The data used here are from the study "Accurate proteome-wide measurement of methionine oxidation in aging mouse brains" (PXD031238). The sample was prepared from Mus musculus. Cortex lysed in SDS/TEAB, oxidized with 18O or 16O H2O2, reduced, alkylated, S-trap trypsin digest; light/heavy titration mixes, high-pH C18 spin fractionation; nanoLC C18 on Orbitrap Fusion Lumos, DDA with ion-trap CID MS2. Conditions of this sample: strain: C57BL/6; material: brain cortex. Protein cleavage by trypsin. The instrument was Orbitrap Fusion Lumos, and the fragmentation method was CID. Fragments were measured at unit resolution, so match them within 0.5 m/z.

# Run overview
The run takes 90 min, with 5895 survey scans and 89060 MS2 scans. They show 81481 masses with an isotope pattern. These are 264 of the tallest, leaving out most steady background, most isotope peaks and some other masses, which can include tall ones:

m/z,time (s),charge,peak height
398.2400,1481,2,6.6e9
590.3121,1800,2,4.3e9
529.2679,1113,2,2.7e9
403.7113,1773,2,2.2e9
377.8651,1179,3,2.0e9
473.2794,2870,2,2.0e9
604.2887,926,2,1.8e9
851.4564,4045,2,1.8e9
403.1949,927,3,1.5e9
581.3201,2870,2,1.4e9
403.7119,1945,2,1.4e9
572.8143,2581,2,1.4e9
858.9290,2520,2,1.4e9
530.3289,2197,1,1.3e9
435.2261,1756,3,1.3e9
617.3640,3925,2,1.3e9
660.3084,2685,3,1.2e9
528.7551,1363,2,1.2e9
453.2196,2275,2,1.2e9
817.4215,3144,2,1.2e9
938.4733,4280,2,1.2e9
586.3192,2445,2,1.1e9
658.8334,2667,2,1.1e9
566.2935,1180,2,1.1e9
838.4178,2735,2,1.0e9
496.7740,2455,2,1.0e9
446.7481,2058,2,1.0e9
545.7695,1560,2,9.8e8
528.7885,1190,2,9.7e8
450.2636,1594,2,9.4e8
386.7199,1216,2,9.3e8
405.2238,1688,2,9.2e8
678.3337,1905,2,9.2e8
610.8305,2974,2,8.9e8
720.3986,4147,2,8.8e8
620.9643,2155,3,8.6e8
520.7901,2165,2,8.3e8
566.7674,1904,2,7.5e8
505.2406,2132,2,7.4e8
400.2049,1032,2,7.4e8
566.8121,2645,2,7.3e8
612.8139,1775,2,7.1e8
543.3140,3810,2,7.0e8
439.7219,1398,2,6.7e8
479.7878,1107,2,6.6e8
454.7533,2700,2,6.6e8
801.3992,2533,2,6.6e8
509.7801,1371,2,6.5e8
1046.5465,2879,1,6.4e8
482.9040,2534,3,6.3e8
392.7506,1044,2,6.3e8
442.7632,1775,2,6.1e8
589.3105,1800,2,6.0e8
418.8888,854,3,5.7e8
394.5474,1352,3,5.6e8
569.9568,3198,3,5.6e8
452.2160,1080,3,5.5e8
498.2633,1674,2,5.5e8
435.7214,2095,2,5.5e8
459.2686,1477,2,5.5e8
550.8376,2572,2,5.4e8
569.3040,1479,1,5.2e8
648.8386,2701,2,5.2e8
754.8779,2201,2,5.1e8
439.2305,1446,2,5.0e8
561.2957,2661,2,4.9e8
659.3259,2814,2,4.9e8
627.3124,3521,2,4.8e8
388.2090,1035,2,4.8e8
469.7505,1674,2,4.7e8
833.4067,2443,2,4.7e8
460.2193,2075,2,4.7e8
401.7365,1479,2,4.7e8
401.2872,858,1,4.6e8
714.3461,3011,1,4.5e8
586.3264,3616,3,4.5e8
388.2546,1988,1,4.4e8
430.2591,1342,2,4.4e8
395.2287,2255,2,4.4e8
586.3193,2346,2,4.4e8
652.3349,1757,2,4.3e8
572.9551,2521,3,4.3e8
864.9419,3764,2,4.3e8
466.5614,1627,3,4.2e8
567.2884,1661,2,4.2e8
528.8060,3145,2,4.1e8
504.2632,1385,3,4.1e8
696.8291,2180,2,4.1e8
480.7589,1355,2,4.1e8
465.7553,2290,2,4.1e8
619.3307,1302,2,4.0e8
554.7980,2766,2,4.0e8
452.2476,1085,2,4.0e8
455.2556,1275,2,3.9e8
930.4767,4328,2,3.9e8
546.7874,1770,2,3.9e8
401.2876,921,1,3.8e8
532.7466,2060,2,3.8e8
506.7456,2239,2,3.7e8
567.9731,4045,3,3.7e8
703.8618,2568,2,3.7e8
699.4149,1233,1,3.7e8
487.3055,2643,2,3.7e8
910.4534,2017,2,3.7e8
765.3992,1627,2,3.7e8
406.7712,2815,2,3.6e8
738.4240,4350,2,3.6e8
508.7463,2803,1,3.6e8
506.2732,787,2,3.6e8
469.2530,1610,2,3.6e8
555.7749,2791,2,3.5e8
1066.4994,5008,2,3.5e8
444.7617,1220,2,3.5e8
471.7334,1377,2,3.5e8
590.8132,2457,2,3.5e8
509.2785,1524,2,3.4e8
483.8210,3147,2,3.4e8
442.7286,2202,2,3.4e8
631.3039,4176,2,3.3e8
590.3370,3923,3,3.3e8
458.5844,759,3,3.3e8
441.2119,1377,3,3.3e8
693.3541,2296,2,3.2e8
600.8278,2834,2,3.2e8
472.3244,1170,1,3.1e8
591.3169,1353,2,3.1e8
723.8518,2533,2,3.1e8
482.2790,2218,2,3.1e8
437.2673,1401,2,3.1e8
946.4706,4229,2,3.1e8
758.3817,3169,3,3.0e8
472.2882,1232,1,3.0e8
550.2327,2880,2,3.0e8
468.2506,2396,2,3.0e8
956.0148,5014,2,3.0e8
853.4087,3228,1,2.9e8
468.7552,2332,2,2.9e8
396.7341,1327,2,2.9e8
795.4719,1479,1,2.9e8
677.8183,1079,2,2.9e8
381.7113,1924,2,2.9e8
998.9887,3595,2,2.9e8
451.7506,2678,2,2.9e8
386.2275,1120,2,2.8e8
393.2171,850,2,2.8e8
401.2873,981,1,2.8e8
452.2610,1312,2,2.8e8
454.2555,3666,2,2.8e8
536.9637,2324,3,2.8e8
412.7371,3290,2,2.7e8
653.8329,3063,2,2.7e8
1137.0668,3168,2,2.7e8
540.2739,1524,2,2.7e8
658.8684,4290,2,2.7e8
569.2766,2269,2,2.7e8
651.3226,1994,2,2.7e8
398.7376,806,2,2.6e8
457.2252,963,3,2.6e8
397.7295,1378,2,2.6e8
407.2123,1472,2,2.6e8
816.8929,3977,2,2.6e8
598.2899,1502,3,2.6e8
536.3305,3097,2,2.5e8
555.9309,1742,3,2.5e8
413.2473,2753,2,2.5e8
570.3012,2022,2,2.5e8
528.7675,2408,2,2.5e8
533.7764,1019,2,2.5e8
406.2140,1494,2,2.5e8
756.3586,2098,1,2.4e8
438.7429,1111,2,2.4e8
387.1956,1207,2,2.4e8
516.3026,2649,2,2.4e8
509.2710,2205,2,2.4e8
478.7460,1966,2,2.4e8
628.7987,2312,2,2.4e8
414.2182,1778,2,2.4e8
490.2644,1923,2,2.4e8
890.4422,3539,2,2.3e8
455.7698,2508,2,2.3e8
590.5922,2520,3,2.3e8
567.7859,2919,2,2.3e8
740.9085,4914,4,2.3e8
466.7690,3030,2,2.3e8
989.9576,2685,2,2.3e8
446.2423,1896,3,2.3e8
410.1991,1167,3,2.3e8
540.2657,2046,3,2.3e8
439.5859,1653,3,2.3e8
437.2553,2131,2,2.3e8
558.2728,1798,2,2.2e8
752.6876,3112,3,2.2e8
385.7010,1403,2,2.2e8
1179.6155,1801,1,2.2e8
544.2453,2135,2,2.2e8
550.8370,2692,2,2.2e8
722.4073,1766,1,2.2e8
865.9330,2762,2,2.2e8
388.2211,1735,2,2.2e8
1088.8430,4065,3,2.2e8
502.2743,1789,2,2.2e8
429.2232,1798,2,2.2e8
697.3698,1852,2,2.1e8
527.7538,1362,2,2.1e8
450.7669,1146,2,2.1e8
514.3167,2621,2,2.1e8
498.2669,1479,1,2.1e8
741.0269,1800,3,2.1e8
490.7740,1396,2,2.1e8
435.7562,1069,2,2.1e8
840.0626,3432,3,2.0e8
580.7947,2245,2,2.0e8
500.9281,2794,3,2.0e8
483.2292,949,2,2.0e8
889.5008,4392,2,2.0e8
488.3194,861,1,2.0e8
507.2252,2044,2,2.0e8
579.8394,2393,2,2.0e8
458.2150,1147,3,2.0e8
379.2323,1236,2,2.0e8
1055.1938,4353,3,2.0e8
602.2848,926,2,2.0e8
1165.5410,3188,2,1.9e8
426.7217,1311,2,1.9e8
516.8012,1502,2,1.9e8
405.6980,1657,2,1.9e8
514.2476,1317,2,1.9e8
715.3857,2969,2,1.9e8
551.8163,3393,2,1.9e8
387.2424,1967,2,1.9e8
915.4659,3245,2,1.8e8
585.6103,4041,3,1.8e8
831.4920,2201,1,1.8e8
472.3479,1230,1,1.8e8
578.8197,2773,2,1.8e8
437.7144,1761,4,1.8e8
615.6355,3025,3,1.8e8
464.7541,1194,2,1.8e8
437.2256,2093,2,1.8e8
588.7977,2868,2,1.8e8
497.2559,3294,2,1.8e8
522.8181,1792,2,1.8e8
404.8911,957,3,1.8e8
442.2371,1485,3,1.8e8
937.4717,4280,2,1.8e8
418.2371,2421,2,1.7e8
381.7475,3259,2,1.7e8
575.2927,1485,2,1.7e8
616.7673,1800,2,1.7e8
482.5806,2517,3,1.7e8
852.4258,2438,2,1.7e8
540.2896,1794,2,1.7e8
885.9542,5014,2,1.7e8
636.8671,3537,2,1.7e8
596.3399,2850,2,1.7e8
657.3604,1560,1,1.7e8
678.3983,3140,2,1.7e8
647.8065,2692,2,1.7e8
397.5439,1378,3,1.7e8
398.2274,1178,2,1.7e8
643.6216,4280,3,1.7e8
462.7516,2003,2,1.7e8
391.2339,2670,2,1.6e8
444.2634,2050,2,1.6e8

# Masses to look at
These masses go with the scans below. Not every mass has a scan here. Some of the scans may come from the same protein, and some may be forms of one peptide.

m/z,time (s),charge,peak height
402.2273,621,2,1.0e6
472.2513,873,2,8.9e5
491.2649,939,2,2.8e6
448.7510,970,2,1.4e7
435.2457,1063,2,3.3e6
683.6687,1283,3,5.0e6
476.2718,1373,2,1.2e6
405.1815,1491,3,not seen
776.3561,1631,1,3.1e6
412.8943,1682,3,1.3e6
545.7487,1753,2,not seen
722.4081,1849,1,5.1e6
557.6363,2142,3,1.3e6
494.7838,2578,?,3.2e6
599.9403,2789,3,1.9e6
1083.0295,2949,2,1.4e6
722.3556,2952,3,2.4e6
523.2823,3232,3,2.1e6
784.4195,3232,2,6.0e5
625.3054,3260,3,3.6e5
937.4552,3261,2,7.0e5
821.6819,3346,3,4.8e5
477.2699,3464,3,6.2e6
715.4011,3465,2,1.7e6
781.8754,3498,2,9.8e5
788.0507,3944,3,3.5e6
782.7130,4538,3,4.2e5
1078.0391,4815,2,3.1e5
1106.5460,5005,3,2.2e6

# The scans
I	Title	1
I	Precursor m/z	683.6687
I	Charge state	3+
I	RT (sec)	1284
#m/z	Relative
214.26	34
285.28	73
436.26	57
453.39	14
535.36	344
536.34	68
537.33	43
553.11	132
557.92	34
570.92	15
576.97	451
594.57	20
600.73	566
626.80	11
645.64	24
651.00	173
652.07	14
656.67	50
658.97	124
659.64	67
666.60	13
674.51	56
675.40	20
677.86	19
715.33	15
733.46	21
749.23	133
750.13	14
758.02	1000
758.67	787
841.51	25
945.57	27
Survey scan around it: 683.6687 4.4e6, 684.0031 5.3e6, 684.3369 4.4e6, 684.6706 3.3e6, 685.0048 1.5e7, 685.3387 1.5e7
What each peak is:
y14^2+: 758.02
y17^3+: 600.73
y16^3+: 576.97
b5: 535.36
y18^3+: 651.00
y14-H2O^2+: 749.23
y10^2+: 553.11
y12^2+: 658.97
b5 M+1: 536.34
y6: 674.51
b9: 945.57
b7: 733.46
y6 M+1: 675.40
Top hit: VC[+47.9847]AGRPTPDSQSKPSETLK
How sure: very weak, 35%
Competing matches: none of these, moderate, 65%
Protein: Synaptojanin-1 (Synj1, Q8CHC4), if the peptide is right

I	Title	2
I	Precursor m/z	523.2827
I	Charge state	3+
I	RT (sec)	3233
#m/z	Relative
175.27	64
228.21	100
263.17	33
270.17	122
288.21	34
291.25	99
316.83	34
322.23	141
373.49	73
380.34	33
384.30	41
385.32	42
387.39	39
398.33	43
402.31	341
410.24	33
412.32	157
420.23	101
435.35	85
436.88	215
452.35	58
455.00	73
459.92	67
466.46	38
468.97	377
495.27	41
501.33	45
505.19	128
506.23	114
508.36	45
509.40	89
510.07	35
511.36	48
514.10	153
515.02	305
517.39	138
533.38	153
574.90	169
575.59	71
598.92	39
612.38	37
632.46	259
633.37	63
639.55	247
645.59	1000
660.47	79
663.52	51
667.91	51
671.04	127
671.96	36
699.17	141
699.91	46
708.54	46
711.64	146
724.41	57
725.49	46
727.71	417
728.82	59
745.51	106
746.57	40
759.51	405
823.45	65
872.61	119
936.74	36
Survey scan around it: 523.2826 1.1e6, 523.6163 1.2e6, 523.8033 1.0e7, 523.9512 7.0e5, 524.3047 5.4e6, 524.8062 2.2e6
What each peak is:
b9^2+: 468.97
y4-H2O: 402.31
y6: 632.46
b12^2+: 639.55
b11^2+: 574.90
b8^2+: 412.32
y5: 533.38
b14^2+: 711.64
precursor-H2O^3+: 517.39
y7: 745.51
y4: 420.23
y3: 291.25
b10-H2O^2+: 509.40
y7^2+: 373.49
b8: 823.45
y6 M+1: 633.37
b7: 724.41
b13^2+: 667.91
y7 M+1: 746.57
Top hit: THDGLAEVLVLEGSK
How sure: very strong, 99%
Protein: APC membrane recruitment protein 2 (Amer2, Q8CCJ4)

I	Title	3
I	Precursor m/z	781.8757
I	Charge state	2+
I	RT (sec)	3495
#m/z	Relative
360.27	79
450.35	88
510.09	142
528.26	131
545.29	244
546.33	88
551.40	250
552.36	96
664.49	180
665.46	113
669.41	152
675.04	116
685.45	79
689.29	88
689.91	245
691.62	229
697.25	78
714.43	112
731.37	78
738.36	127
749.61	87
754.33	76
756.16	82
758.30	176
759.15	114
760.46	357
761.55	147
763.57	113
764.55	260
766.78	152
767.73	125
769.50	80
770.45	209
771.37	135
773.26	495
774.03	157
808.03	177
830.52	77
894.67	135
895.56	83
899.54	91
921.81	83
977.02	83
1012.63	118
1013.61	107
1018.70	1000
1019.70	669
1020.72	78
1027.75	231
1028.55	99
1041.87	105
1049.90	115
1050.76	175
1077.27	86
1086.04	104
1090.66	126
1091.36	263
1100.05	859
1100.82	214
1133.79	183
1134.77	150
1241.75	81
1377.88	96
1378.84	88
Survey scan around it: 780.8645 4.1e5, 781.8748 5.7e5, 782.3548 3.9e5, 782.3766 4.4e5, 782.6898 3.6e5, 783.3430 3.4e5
What each peak is:
y9: 1018.70
y9 M+1: 1019.70
precursor-H2O^2+: 773.26
y6-NH3: 760.46
y4: 551.40
b5: 545.29
y10: 1133.79
y5: 664.49
y10 M+1: 1134.77
y6-NH3 M+1: 761.55
y9^2+: 510.09
b5-NH3: 528.26
b10: 1012.63
y12: 1377.88
y4 M+1: 552.36
b9: 899.54
y12 M+1: 1378.84
y3: 450.35
b5 M+1: 546.33
b12: 1241.75
b8-NH3: 769.50
Top hit: GQN(deam)EDPGSLLTQFR
How sure: strong, 90%
Competing matches: GQ(deam)NEDPGSLLTQFR, very weak, 5%
Protein: Amino acid transporter heavy chain SLC3A2 (Slc3a2, P10852)

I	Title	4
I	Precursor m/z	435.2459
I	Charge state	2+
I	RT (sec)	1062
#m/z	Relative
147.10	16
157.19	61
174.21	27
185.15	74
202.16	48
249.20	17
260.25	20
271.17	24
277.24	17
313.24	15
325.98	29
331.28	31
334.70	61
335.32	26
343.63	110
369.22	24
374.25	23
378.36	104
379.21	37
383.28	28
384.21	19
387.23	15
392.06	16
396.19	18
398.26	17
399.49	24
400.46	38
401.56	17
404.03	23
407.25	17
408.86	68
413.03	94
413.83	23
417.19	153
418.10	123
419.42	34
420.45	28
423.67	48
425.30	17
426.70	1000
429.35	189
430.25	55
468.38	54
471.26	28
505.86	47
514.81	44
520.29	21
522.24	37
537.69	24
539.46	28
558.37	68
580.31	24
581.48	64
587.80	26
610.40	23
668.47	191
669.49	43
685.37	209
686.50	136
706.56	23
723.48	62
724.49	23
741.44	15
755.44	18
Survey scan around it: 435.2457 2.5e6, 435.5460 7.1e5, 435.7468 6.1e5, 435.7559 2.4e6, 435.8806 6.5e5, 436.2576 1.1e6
What each peak is:
precursor-H2O^2+: 426.70
y6: 668.47
y7^2+: 378.36
b2-NH3: 185.15
y5: 581.48
b7: 723.48
y4: 468.38
b2: 202.16
y6 M+1: 669.49
b5-NH3: 522.24
y3: 331.28
b5: 539.46
a2: 174.21
b3-H2O: 271.17
b6: 610.40
a4: 374.25
b7 M+1: 724.49
y2: 260.25
Top hit: NSSLHALK
How sure: very strong, 99%
Protein: Sorbin and SH3 domain-containing protein 2 (Sorbs2, Q3UTJ2)

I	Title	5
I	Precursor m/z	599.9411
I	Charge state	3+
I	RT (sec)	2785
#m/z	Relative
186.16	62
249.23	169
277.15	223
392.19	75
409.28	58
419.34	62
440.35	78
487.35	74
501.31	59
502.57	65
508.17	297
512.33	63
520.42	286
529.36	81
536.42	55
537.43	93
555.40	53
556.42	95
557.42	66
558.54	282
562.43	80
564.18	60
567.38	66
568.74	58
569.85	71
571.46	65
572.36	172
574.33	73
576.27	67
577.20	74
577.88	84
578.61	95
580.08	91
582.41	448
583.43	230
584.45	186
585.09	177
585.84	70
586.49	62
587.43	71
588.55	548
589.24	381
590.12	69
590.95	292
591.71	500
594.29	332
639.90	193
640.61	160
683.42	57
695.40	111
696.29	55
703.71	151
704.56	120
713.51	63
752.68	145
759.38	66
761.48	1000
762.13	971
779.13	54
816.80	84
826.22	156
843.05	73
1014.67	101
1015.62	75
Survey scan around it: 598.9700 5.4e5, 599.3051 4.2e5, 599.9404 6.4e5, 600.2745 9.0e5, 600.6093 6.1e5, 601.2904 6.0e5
What each peak is:
y12^2+: 761.48
precursor-H2O^3+: 594.29
y8^2+ or y12^3+: 508.17
b4: 520.42
y9^2+: 558.54
b2: 277.15
y10^2+: 639.90
a2: 249.23
y13^2+: 826.22
y5 or y11^2+: 703.71
y12-H2O^2+: 752.68
y8: 1014.67
y4-H2O: 556.42
y8 M+1: 1015.62
b3: 392.19
y4: 574.33
b5: 683.42
Top hit: FEDQYTPTIEDFHR
How sure: very strong, 99%
Protein: GTP-binding protein Rhes (Rasd2, P63032)

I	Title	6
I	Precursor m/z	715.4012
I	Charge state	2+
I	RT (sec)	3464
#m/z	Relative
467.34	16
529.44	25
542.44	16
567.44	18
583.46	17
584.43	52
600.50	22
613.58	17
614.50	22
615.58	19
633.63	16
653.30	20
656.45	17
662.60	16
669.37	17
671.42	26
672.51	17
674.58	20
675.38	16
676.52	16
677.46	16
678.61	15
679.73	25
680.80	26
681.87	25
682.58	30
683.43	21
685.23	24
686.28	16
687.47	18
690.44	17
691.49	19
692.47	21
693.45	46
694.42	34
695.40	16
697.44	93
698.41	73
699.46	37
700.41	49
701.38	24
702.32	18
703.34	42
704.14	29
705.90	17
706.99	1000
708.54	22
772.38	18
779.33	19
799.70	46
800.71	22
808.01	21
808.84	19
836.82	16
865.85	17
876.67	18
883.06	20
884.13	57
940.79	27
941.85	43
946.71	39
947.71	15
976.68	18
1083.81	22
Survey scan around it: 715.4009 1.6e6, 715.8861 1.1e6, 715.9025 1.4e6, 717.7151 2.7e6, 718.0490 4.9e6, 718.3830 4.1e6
What each peak is:
y8: 946.71
b6-NH3: 671.42
y8 M+1: 947.71
Top hit: QFAHFGEVILIR
How sure: strong, 90%
Protein: Synaptojanin-1 (Synj1, Q8CHC4)

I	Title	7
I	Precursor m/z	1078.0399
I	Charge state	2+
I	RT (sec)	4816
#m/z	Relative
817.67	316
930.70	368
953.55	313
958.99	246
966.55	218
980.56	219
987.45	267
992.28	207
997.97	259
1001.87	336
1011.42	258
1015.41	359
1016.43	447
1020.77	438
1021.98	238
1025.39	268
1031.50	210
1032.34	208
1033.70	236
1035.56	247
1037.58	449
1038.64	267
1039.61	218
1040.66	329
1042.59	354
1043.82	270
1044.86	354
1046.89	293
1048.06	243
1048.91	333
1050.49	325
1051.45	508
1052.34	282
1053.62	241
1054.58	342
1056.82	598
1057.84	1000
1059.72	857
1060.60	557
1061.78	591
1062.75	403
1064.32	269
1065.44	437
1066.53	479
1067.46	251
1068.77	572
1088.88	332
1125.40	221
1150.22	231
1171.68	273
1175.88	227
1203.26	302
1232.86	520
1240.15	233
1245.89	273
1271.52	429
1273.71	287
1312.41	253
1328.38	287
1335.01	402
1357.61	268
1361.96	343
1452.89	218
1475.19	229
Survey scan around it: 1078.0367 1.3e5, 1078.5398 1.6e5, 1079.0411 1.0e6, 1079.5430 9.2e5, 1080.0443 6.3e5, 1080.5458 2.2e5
What each peak is:
y13: 1232.86
y9: 930.70
y14: 1361.96
y10: 1001.87
y11: 1088.88
y8: 817.67
y12: 1175.88
b8: 980.56
b13: 1452.89
Top hit: M(ox)WVTFLEGSSALNALSLN(deam)GK
How sure: weak, 55%
Competing matches: M(ox)WVTFLEGSSALN(deam)ALSLNGK, very weak, 10%; none of these, very weak, 35%
Protein: Synaptojanin-1 (Synj1, Q8CHC4), if the peptide is right

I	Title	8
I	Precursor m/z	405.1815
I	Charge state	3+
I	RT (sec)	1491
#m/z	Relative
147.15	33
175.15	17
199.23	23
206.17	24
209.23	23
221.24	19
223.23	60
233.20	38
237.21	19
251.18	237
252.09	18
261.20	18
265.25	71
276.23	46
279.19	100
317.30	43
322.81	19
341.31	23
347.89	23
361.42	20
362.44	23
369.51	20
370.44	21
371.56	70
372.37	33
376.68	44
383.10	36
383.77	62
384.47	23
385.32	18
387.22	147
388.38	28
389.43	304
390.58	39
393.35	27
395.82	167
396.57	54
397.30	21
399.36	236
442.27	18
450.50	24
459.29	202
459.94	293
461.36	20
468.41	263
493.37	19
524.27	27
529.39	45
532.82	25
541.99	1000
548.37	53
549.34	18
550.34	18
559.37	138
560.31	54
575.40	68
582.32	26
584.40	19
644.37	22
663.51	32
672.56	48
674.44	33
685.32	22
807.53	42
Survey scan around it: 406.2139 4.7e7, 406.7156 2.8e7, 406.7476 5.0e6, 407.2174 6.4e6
What each peak is:
y9^2+: 541.99
b8-H2O^2+: 459.94
b3-H2O: 387.22
b5: 559.37
b5 M+1: 560.31
y2: 276.23
y7: 807.53
y1: 147.15
b3-H2O M+1: 388.38
Top hit: EQFPGTEM(ox)EK as its M+2 isotope
How sure: very weak, 35%
Competing matches: EQFP(ox)GTEMEK as its M+2 isotope, very weak, 5%; none of these, weak, 60%
Protein: Unconventional myosin-X (Myo10, F8VQB6), if the peptide is right

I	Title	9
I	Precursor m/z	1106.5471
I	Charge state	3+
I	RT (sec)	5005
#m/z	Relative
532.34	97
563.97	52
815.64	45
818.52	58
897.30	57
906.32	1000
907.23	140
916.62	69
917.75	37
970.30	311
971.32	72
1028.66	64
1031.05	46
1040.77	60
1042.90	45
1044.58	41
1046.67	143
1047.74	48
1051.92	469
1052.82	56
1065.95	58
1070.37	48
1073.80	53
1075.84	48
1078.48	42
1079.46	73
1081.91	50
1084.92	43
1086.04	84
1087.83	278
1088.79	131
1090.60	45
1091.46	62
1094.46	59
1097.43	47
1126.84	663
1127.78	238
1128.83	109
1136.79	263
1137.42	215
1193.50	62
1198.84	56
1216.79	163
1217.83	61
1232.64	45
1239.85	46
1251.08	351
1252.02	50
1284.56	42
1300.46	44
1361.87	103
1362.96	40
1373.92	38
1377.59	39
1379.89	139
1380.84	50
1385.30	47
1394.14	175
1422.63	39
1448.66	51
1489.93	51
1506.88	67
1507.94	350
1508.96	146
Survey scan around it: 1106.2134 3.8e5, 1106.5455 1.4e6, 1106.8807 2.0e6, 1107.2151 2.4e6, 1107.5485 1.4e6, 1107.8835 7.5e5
What each peak is:
y20^2+: 906.32
y12: 1126.84
y22^2+: 1051.92
y26^2+ or b24^2+: 1251.08
y21^2+: 970.30
y24^2+: 1136.79
y12 M+1: 1127.78
y6: 532.34
y10: 916.62
y25^2+: 1193.50
y13: 1239.85
y9: 815.64
y27^2+: 1300.46
b9: 1044.58
b12: 1377.59
y28^2+: 1373.92
y10 M+1: 917.75
Top hit: SSFTM(ox)FVDLGIYQPGGSGDTIPITALVGGEGGR as its M+2 isotope
How sure: weak, 60%
Competing matches: SSFTM(ox)FVDLGIYQ(deam)PGGSGDTIPITALVGGEGGR as its M+1 isotope, very weak, 20%; none of these, very weak, 20%
Protein: Misshapen-like kinase 1 (Mink1, Q9JM52), if the peptide is right

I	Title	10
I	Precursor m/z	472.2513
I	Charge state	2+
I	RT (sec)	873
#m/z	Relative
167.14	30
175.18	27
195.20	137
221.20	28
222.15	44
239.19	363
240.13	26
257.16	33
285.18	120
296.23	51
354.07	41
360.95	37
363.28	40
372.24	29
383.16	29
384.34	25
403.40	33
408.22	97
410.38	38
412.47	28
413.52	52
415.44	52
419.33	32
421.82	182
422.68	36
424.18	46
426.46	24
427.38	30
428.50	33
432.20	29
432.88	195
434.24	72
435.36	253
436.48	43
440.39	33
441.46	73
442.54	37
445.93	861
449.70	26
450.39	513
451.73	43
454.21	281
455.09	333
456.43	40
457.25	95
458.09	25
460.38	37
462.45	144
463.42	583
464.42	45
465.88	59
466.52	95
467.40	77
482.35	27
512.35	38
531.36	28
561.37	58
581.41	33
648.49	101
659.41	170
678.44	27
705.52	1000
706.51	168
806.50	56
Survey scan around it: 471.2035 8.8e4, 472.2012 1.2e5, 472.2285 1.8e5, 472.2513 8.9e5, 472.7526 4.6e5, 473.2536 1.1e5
What each peak is:
y7: 705.52
precursor-H2O^2+: 463.42
b2: 239.19
y8^2+: 421.82
y7 M+1: 706.51
y4: 462.45
y6: 648.49
y5: 561.37
b3: 296.23
y3: 363.28
b6: 581.41
b2-H2O: 221.20
b5: 482.35
y1: 175.18
Top hit: THGSVVSTR
How sure: very strong, 99%
Protein: Fatty acid-binding protein, heart (Fabp3, P11404)

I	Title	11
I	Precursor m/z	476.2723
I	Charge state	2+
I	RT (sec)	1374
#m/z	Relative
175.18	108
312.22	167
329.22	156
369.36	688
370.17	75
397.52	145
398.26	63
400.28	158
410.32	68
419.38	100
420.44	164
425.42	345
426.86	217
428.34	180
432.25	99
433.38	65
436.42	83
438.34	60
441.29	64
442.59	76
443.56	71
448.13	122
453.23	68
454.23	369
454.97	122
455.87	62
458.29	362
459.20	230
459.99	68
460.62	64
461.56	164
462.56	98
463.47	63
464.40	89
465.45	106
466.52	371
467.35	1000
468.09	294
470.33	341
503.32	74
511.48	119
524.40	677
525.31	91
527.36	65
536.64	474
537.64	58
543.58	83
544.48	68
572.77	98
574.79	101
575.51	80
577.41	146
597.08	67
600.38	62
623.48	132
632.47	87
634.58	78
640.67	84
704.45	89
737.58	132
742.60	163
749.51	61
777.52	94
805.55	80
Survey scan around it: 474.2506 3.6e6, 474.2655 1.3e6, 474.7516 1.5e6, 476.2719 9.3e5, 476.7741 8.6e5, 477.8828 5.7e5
What each peak is:
precursor-H2O^2+: 467.35
y6^2+: 369.36
y4: 524.40
y3: 425.42
y7^2+: 426.86
b4: 428.34
y2 or b3-NH3: 312.22
a4: 400.28
b3: 329.22
y5: 623.48
y6: 737.58
y1: 175.18
b7: 777.52
y4 M+1: 525.31
b4-H2O: 410.32
b5: 527.36
a7: 749.51
Top hit: VDNVVLHR
How sure: very strong, 99%
Protein: Myotubularin-related protein 9 (Mtmr9, Q9Z2D0)

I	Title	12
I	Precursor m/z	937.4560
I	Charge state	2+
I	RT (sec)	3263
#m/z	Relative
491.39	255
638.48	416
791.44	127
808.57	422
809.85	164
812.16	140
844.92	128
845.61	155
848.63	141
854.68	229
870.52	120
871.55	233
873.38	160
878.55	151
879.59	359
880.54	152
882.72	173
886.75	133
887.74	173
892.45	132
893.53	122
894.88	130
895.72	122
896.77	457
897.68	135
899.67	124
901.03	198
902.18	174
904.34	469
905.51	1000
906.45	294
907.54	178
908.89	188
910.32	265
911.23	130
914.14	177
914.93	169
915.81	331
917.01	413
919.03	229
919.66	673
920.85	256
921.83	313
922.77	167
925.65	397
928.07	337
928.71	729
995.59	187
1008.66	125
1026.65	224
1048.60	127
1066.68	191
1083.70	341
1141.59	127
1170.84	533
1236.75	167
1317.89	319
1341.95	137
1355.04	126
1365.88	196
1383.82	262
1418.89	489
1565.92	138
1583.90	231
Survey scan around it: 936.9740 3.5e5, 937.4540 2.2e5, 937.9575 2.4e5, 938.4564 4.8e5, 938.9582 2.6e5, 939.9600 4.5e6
What each peak is:
precursor-H2O^2+: 928.71
y12: 1170.84
y14: 1418.89
y8: 808.57
y6: 638.48
y9: 879.59
y11: 1083.70
y13: 1317.89
b14: 1383.82
y5: 491.39
b16: 1583.90
y10: 1026.65
b11 or y11-NH3: 1066.68
b10: 995.59
b13: 1236.75
y17^2+: 845.61
y9 M+1: 880.54
b9: 848.63
b16-H2O: 1565.92
b8: 791.44
b11-H2O: 1048.60
y10-H2O: 1008.66
Top hit: SPASLTM(ox)SGM(ox)AGLFSISGK
How sure: very strong, 99%
Protein: Thioredoxin-related transmembrane protein 4 (Tmx4, Q8C0L0)

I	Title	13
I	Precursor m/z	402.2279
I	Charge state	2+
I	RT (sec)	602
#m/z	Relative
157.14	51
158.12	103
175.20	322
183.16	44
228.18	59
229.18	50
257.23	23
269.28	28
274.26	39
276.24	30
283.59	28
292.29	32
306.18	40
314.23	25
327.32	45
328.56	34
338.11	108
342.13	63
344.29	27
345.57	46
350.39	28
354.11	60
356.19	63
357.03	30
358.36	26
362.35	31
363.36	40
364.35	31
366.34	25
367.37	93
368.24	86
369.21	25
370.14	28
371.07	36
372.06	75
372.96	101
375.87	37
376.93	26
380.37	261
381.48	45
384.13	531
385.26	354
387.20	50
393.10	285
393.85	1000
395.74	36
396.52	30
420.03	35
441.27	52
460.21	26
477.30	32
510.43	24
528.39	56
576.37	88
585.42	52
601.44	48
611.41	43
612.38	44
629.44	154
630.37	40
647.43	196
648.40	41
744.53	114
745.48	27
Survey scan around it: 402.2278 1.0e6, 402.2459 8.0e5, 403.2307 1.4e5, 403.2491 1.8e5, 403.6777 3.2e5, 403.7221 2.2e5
What each peak is:
y1: 175.20
precursor-H2O^2+: 393.10
y6: 647.43
b6: 629.44
y1-NH3: 158.12
y5: 576.37
b2: 228.18
b5: 528.39
b4: 441.27
y1-H2O: 157.14
b3: 327.32
b6-NH3: 612.38
b6-H2O: 611.41
y6 M+1: 648.40
y3: 363.36
y4: 477.30
y2: 276.24
b5-H2O: 510.43
Top hit: RAVNSTR
How sure: very strong, 99%
Protein: Heterochromatin protein 1-binding protein 3 (Hp1bp3, Q3TEA8)

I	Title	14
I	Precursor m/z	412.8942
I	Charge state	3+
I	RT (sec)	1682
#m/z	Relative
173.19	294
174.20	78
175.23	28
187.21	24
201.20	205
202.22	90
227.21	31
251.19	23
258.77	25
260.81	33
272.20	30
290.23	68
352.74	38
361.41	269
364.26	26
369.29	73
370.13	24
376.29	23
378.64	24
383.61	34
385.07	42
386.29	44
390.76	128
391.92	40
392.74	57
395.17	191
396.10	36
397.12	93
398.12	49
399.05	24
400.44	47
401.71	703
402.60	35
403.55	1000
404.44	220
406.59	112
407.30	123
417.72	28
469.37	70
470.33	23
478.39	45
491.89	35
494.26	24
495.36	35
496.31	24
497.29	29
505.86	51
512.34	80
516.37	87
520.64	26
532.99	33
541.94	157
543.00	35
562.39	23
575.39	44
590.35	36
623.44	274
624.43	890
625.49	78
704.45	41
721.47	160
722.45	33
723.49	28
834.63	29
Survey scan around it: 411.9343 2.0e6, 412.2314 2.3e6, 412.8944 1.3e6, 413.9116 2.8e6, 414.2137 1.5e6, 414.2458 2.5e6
What each peak is:
y3: 403.55
b6^2+: 361.41
y3 M+1: 404.44
b6: 721.47
precursor-H2O^3+: 407.30
y4: 516.37
y2: 290.23
y8^2+: 505.86
b6 M+1: 722.45
b2: 227.21
b7: 834.63
y9^2+: 562.39
Top hit: LIHQNDIIDR
How sure: very strong, 99%
Protein: Cytosolic carboxypeptidase 1 (Agtpbp1, Q641K1)

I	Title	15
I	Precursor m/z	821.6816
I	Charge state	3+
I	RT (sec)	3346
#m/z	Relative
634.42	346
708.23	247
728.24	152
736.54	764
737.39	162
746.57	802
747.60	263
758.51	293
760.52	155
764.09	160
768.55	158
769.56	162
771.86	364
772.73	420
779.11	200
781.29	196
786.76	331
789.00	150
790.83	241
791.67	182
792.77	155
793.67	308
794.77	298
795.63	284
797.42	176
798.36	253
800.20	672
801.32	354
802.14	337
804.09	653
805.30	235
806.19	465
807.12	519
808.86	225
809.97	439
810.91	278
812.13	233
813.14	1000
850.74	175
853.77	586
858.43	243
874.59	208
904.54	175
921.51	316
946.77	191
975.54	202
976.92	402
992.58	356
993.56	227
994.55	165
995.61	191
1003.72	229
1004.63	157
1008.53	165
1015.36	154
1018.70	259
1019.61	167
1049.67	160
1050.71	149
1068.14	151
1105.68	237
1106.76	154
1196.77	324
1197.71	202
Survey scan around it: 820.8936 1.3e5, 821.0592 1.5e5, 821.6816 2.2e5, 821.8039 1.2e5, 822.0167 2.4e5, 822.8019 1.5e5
What each peak is:
y8: 746.57
b8: 992.58
b10: 1196.77
b7: 921.51
b6: 758.51
y8 M+1: 747.60
b14^2+: 858.43
b8 M+1: 993.56
y9: 874.59
b10 M+1: 1197.71
b8-NH3: 975.54
b7-NH3: 904.54
b9: 1049.67
Top hit: FYFNGEYAGFDEM(ox)QPTAESGGK as its M+2 isotope
How sure: moderate, 70%
Competing matches: none of these, very weak, 30%
Protein: Phosphoserine phosphatase (Psph, Q99LS3), if the peptide is right

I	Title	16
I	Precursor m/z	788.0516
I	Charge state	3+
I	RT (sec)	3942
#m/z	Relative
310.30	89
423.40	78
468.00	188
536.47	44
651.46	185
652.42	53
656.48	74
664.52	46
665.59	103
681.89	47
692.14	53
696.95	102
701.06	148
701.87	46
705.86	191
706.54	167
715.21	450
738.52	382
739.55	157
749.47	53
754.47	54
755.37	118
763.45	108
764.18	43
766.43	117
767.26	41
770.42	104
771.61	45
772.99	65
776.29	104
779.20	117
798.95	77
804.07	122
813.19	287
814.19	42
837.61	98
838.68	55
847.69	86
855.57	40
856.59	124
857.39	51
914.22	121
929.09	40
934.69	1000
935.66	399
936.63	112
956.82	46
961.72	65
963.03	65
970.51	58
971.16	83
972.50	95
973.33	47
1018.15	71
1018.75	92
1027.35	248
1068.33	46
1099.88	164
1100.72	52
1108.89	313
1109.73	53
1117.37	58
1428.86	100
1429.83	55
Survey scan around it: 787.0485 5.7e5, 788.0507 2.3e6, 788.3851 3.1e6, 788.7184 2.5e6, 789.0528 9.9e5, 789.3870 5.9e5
What each peak is:
y8: 934.69
b14^2+: 715.21
y8 M+1: 935.66
y6: 738.52
b21^2+: 1108.89
b16^2+: 813.19
b20^2+: 1027.35
y13^2+ or b14-H2O^2+: 705.86
y8^2+: 468.00
y5 or b5: 651.46
b21-H2O^2+: 1099.88
y6 M+1: 739.55
y17^2+ or b17^2+: 856.59
b16-H2O^2+: 804.07
b18^2+: 914.22
b15^2+: 763.45
b14: 1428.86
y7: 837.61
y2: 310.30
b17-H2O^2+ or y17-H2O^2+: 847.69
y3: 423.40
b20-H2O^2+: 1018.15
b19-H2O^2+: 961.72
b19^2+: 970.51
b14 M+1: 1429.83
y7 M+1: 838.68
b15-H2O^2+: 754.47
y20^2+: 1068.33
y4: 536.47
Top hit: VKEM[+15.9949]FGSGTACVVCPVSDILYK
How sure: strong, 90%
Protein: Branched-chain-amino-acid aminotransferase, cytosolic (Bcat1, P24288)

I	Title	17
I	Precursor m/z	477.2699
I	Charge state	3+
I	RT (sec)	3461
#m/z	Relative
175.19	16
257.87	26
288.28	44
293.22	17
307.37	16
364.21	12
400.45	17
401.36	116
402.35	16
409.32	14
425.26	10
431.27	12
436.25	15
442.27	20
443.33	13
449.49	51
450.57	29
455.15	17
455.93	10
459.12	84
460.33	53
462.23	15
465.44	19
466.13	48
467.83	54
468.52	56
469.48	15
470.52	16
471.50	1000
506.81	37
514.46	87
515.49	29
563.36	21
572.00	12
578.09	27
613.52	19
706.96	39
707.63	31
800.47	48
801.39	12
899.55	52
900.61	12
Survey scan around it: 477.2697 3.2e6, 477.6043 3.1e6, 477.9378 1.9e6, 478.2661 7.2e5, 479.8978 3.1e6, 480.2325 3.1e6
What each peak is:
precursor-H2O^3+: 471.50
y3: 401.36
y4: 514.46
b8^2+: 459.12
b8-NH3: 899.55
b7-NH3: 800.47
y2: 288.28
y10^2+: 578.09
y4^2+: 257.87
y3 M+1: 402.35
b7-NH3 M+1: 801.39
b8-NH3 M+1: 900.61
Top hit: QFAHFGEVILIR
How sure: very strong, 99%
Protein: Synaptojanin-1 (Synj1, Q8CHC4)

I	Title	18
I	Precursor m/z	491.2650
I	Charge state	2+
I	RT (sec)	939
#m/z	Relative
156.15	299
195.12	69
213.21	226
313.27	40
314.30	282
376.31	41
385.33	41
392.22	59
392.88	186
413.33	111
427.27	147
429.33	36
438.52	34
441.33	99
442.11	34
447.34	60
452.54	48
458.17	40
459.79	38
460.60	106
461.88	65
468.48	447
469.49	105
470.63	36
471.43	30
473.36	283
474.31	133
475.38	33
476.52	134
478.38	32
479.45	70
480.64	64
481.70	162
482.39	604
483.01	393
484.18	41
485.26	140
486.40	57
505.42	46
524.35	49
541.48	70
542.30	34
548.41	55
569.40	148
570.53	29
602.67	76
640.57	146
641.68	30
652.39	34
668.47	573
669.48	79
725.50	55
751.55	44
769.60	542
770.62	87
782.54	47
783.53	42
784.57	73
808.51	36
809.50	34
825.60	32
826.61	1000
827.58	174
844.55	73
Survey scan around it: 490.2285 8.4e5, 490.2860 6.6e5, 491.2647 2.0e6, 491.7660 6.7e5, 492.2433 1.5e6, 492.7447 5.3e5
What each peak is:
b8: 826.61
precursor-H2O^2+: 482.39
b6: 668.47
b7: 769.60
y1: 156.15
y3: 314.30
y2: 213.21
b8 M+1: 827.58
b5: 569.40
y4: 413.33
b4: 441.33
b7 M+1: 770.62
y5-NH3: 524.35
b3: 313.27
y6-NH3: 652.39
y8: 825.60
b5 M+1: 570.53
Top hit: RGVQQVTGH
How sure: very strong, 99%
Protein: NADH dehydrogenase [ubiquinone] 1 alpha subcomplex subunit 12 (Ndufa12, Q7TMF3)

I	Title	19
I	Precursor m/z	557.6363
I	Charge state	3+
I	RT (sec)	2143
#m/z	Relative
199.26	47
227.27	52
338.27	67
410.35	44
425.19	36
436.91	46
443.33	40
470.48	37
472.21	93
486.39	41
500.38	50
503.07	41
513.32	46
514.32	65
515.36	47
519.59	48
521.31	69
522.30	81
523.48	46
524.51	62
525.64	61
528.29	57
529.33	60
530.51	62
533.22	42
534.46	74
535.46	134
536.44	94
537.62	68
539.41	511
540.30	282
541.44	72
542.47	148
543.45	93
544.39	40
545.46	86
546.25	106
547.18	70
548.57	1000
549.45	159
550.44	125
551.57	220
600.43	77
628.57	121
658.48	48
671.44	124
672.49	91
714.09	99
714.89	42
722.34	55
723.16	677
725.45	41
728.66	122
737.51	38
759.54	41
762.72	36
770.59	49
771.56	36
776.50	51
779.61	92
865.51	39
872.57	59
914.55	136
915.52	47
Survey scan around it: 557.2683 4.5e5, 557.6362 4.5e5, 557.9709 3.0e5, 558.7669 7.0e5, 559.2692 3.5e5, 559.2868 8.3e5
What each peak is: -
Top hit: none found

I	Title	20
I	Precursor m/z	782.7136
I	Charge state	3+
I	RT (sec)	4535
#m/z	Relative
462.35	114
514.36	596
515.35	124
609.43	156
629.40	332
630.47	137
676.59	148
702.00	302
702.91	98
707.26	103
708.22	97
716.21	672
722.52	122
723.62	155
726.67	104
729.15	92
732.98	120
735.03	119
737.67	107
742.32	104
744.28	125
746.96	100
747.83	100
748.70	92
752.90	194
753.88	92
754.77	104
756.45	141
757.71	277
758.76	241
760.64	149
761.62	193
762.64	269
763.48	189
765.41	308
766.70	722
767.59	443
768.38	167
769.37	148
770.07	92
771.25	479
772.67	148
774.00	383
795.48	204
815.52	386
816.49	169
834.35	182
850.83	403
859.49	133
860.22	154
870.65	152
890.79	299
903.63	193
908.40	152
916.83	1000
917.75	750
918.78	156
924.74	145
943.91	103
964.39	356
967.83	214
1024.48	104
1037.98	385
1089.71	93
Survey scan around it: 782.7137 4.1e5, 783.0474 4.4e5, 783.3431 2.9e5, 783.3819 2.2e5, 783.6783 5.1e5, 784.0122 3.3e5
What each peak is:
b16^2+: 916.83
b14^2+: 766.70
b13^2+: 716.21
y5: 514.36
y7: 815.52
y18^2+: 1037.98
y17^2+: 964.39
y6: 629.40
y16^2+: 890.79
b7: 795.48
y7 M+1: 816.49
y12^2+: 676.59
y6 M+1: 630.47
b15^2+: 859.49
y5 M+1: 515.35
y13^2+: 732.98
Top hit: SGQFFLDSIAHNITWDPAGNR
How sure: very strong, 99%
Protein: DmX-like protein 1 (Dmxl1, Q6PNC0)

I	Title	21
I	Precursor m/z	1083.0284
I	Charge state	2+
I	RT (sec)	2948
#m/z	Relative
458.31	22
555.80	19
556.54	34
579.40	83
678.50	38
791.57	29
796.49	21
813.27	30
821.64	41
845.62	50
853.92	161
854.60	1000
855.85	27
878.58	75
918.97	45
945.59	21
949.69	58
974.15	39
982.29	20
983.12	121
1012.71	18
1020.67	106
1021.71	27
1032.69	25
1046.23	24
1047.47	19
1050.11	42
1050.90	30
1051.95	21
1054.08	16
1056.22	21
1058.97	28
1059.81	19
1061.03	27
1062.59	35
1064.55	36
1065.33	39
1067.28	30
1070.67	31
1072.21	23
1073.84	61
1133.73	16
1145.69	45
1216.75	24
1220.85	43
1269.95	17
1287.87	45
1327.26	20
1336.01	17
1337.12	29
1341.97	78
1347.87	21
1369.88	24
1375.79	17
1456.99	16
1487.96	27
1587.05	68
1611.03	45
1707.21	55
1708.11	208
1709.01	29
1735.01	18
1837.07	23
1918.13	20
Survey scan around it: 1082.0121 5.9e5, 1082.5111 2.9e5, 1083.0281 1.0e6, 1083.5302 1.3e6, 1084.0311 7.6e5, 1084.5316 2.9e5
What each peak is:
y17^2+: 853.92
y10: 1020.67
y5: 579.40
y8: 878.58
y9: 949.69
y12: 1220.85
y6: 678.50
y7: 791.57
y10 M+1: 1021.71
b4: 458.31
b8: 796.49
y11: 1133.73
Top hit: TVQEPPGSM(ox)SIAASLVSEDTK as its M+2 isotope
How sure: strong, 95%
Protein: RAB11-binding protein RELCH (Relch, Q148V7)

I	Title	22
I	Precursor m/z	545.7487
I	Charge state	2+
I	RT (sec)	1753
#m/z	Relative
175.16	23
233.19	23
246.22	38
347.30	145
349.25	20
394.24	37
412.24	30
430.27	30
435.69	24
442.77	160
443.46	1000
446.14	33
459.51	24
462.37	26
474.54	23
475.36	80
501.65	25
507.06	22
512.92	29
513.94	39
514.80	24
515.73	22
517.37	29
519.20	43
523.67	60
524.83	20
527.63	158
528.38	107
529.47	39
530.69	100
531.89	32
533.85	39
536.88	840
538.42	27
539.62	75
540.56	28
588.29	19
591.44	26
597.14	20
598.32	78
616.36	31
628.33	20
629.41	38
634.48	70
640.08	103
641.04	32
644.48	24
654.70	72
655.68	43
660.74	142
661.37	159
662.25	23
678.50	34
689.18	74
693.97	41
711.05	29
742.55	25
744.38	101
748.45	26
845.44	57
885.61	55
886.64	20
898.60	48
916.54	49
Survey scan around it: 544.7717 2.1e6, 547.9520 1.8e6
What each peak is:
precursor-H2O^2+: 536.88
y5: 661.37
y3: 347.30
b7: 744.38
y4: 475.36
b6-H2O: 598.32
b8: 845.44
b9: 916.54
y2: 246.22
b6: 616.36
b5-H2O: 412.24
b5: 430.27
y6: 748.45
y5-NH3: 644.48
y1: 175.16
y5 M+1: 662.25
Top hit: (pyro)-QGSSSWQTAR
How sure: very strong, 99%
Protein: Contactin-2 (Cntn2, Q61330)

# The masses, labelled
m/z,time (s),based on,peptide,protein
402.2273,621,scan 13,RAVNSTR,Hp1bp3
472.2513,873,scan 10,THGSVVSTR,Fabp3
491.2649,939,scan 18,RGVQQVTGH,Ndufa12
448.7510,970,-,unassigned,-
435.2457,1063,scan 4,NSSLHALK,Sorbs2
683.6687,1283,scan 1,VC[+47.9847]AGRPTPDSQSKPSETLK (only a guess),"Synj1, if the peptide is right"
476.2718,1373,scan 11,VDNVVLHR,Mtmr9
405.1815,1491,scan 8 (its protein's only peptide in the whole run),EQFPGTEM(ox)EK as its M+2 isotope (only a guess),"Myo10, if the peptide is right (rests on one peptide)"
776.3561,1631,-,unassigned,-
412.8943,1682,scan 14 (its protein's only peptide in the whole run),LIHQNDIIDR,Agtpbp1 (rests on one peptide)
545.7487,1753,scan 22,(pyro)-QGSSSWQTAR,Cntn2
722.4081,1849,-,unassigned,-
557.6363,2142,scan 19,unassigned,-
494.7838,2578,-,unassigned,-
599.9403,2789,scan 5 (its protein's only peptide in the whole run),FEDQYTPTIEDFHR,Rasd2 (rests on one peptide)
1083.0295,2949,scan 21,TVQEPPGSM(ox)SIAASLVSEDTK as its M+2 isotope,Relch
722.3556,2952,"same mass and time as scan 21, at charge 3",TVQEPPGSM(ox)SIAASLVSEDTK as its M+2 isotope,Relch
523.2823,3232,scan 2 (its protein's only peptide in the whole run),THDGLAEVLVLEGSK,Amer2 (rests on one peptide)
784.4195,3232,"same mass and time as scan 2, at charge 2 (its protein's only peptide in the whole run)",THDGLAEVLVLEGSK,Amer2 (rests on one peptide)
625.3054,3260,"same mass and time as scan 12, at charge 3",SPASLTM(ox)SGM(ox)AGLFSISGK,Tmx4
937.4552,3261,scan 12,SPASLTM(ox)SGM(ox)AGLFSISGK,Tmx4
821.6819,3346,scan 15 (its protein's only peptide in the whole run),FYFNGEYAGFDEM(ox)QPTAESGGK as its M+2 isotope (uncertain),"Psph, if the peptide is right (rests on one peptide)"
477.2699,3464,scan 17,QFAHFGEVILIR,Synj1
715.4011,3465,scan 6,QFAHFGEVILIR,Synj1
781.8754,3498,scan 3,GQN(deam)EDPGSLLTQFR (site uncertain),Slc3a2
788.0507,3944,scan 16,VKEM[+15.9949]FGSGTACVVCPVSDILYK,Bcat1
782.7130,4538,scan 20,SGQFFLDSIAHNITWDPAGNR,Dmxl1
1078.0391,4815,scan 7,M(ox)WVTFLEGSSALNALSLN(deam)GK (uncertain),"Synj1, if the peptide is right"
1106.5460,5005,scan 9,SSFTM(ox)FVDLGIYQPGGSGDTIPITALVGGEGGR as its M+2 isotope (uncertain),"Mink1, if the peptide is right"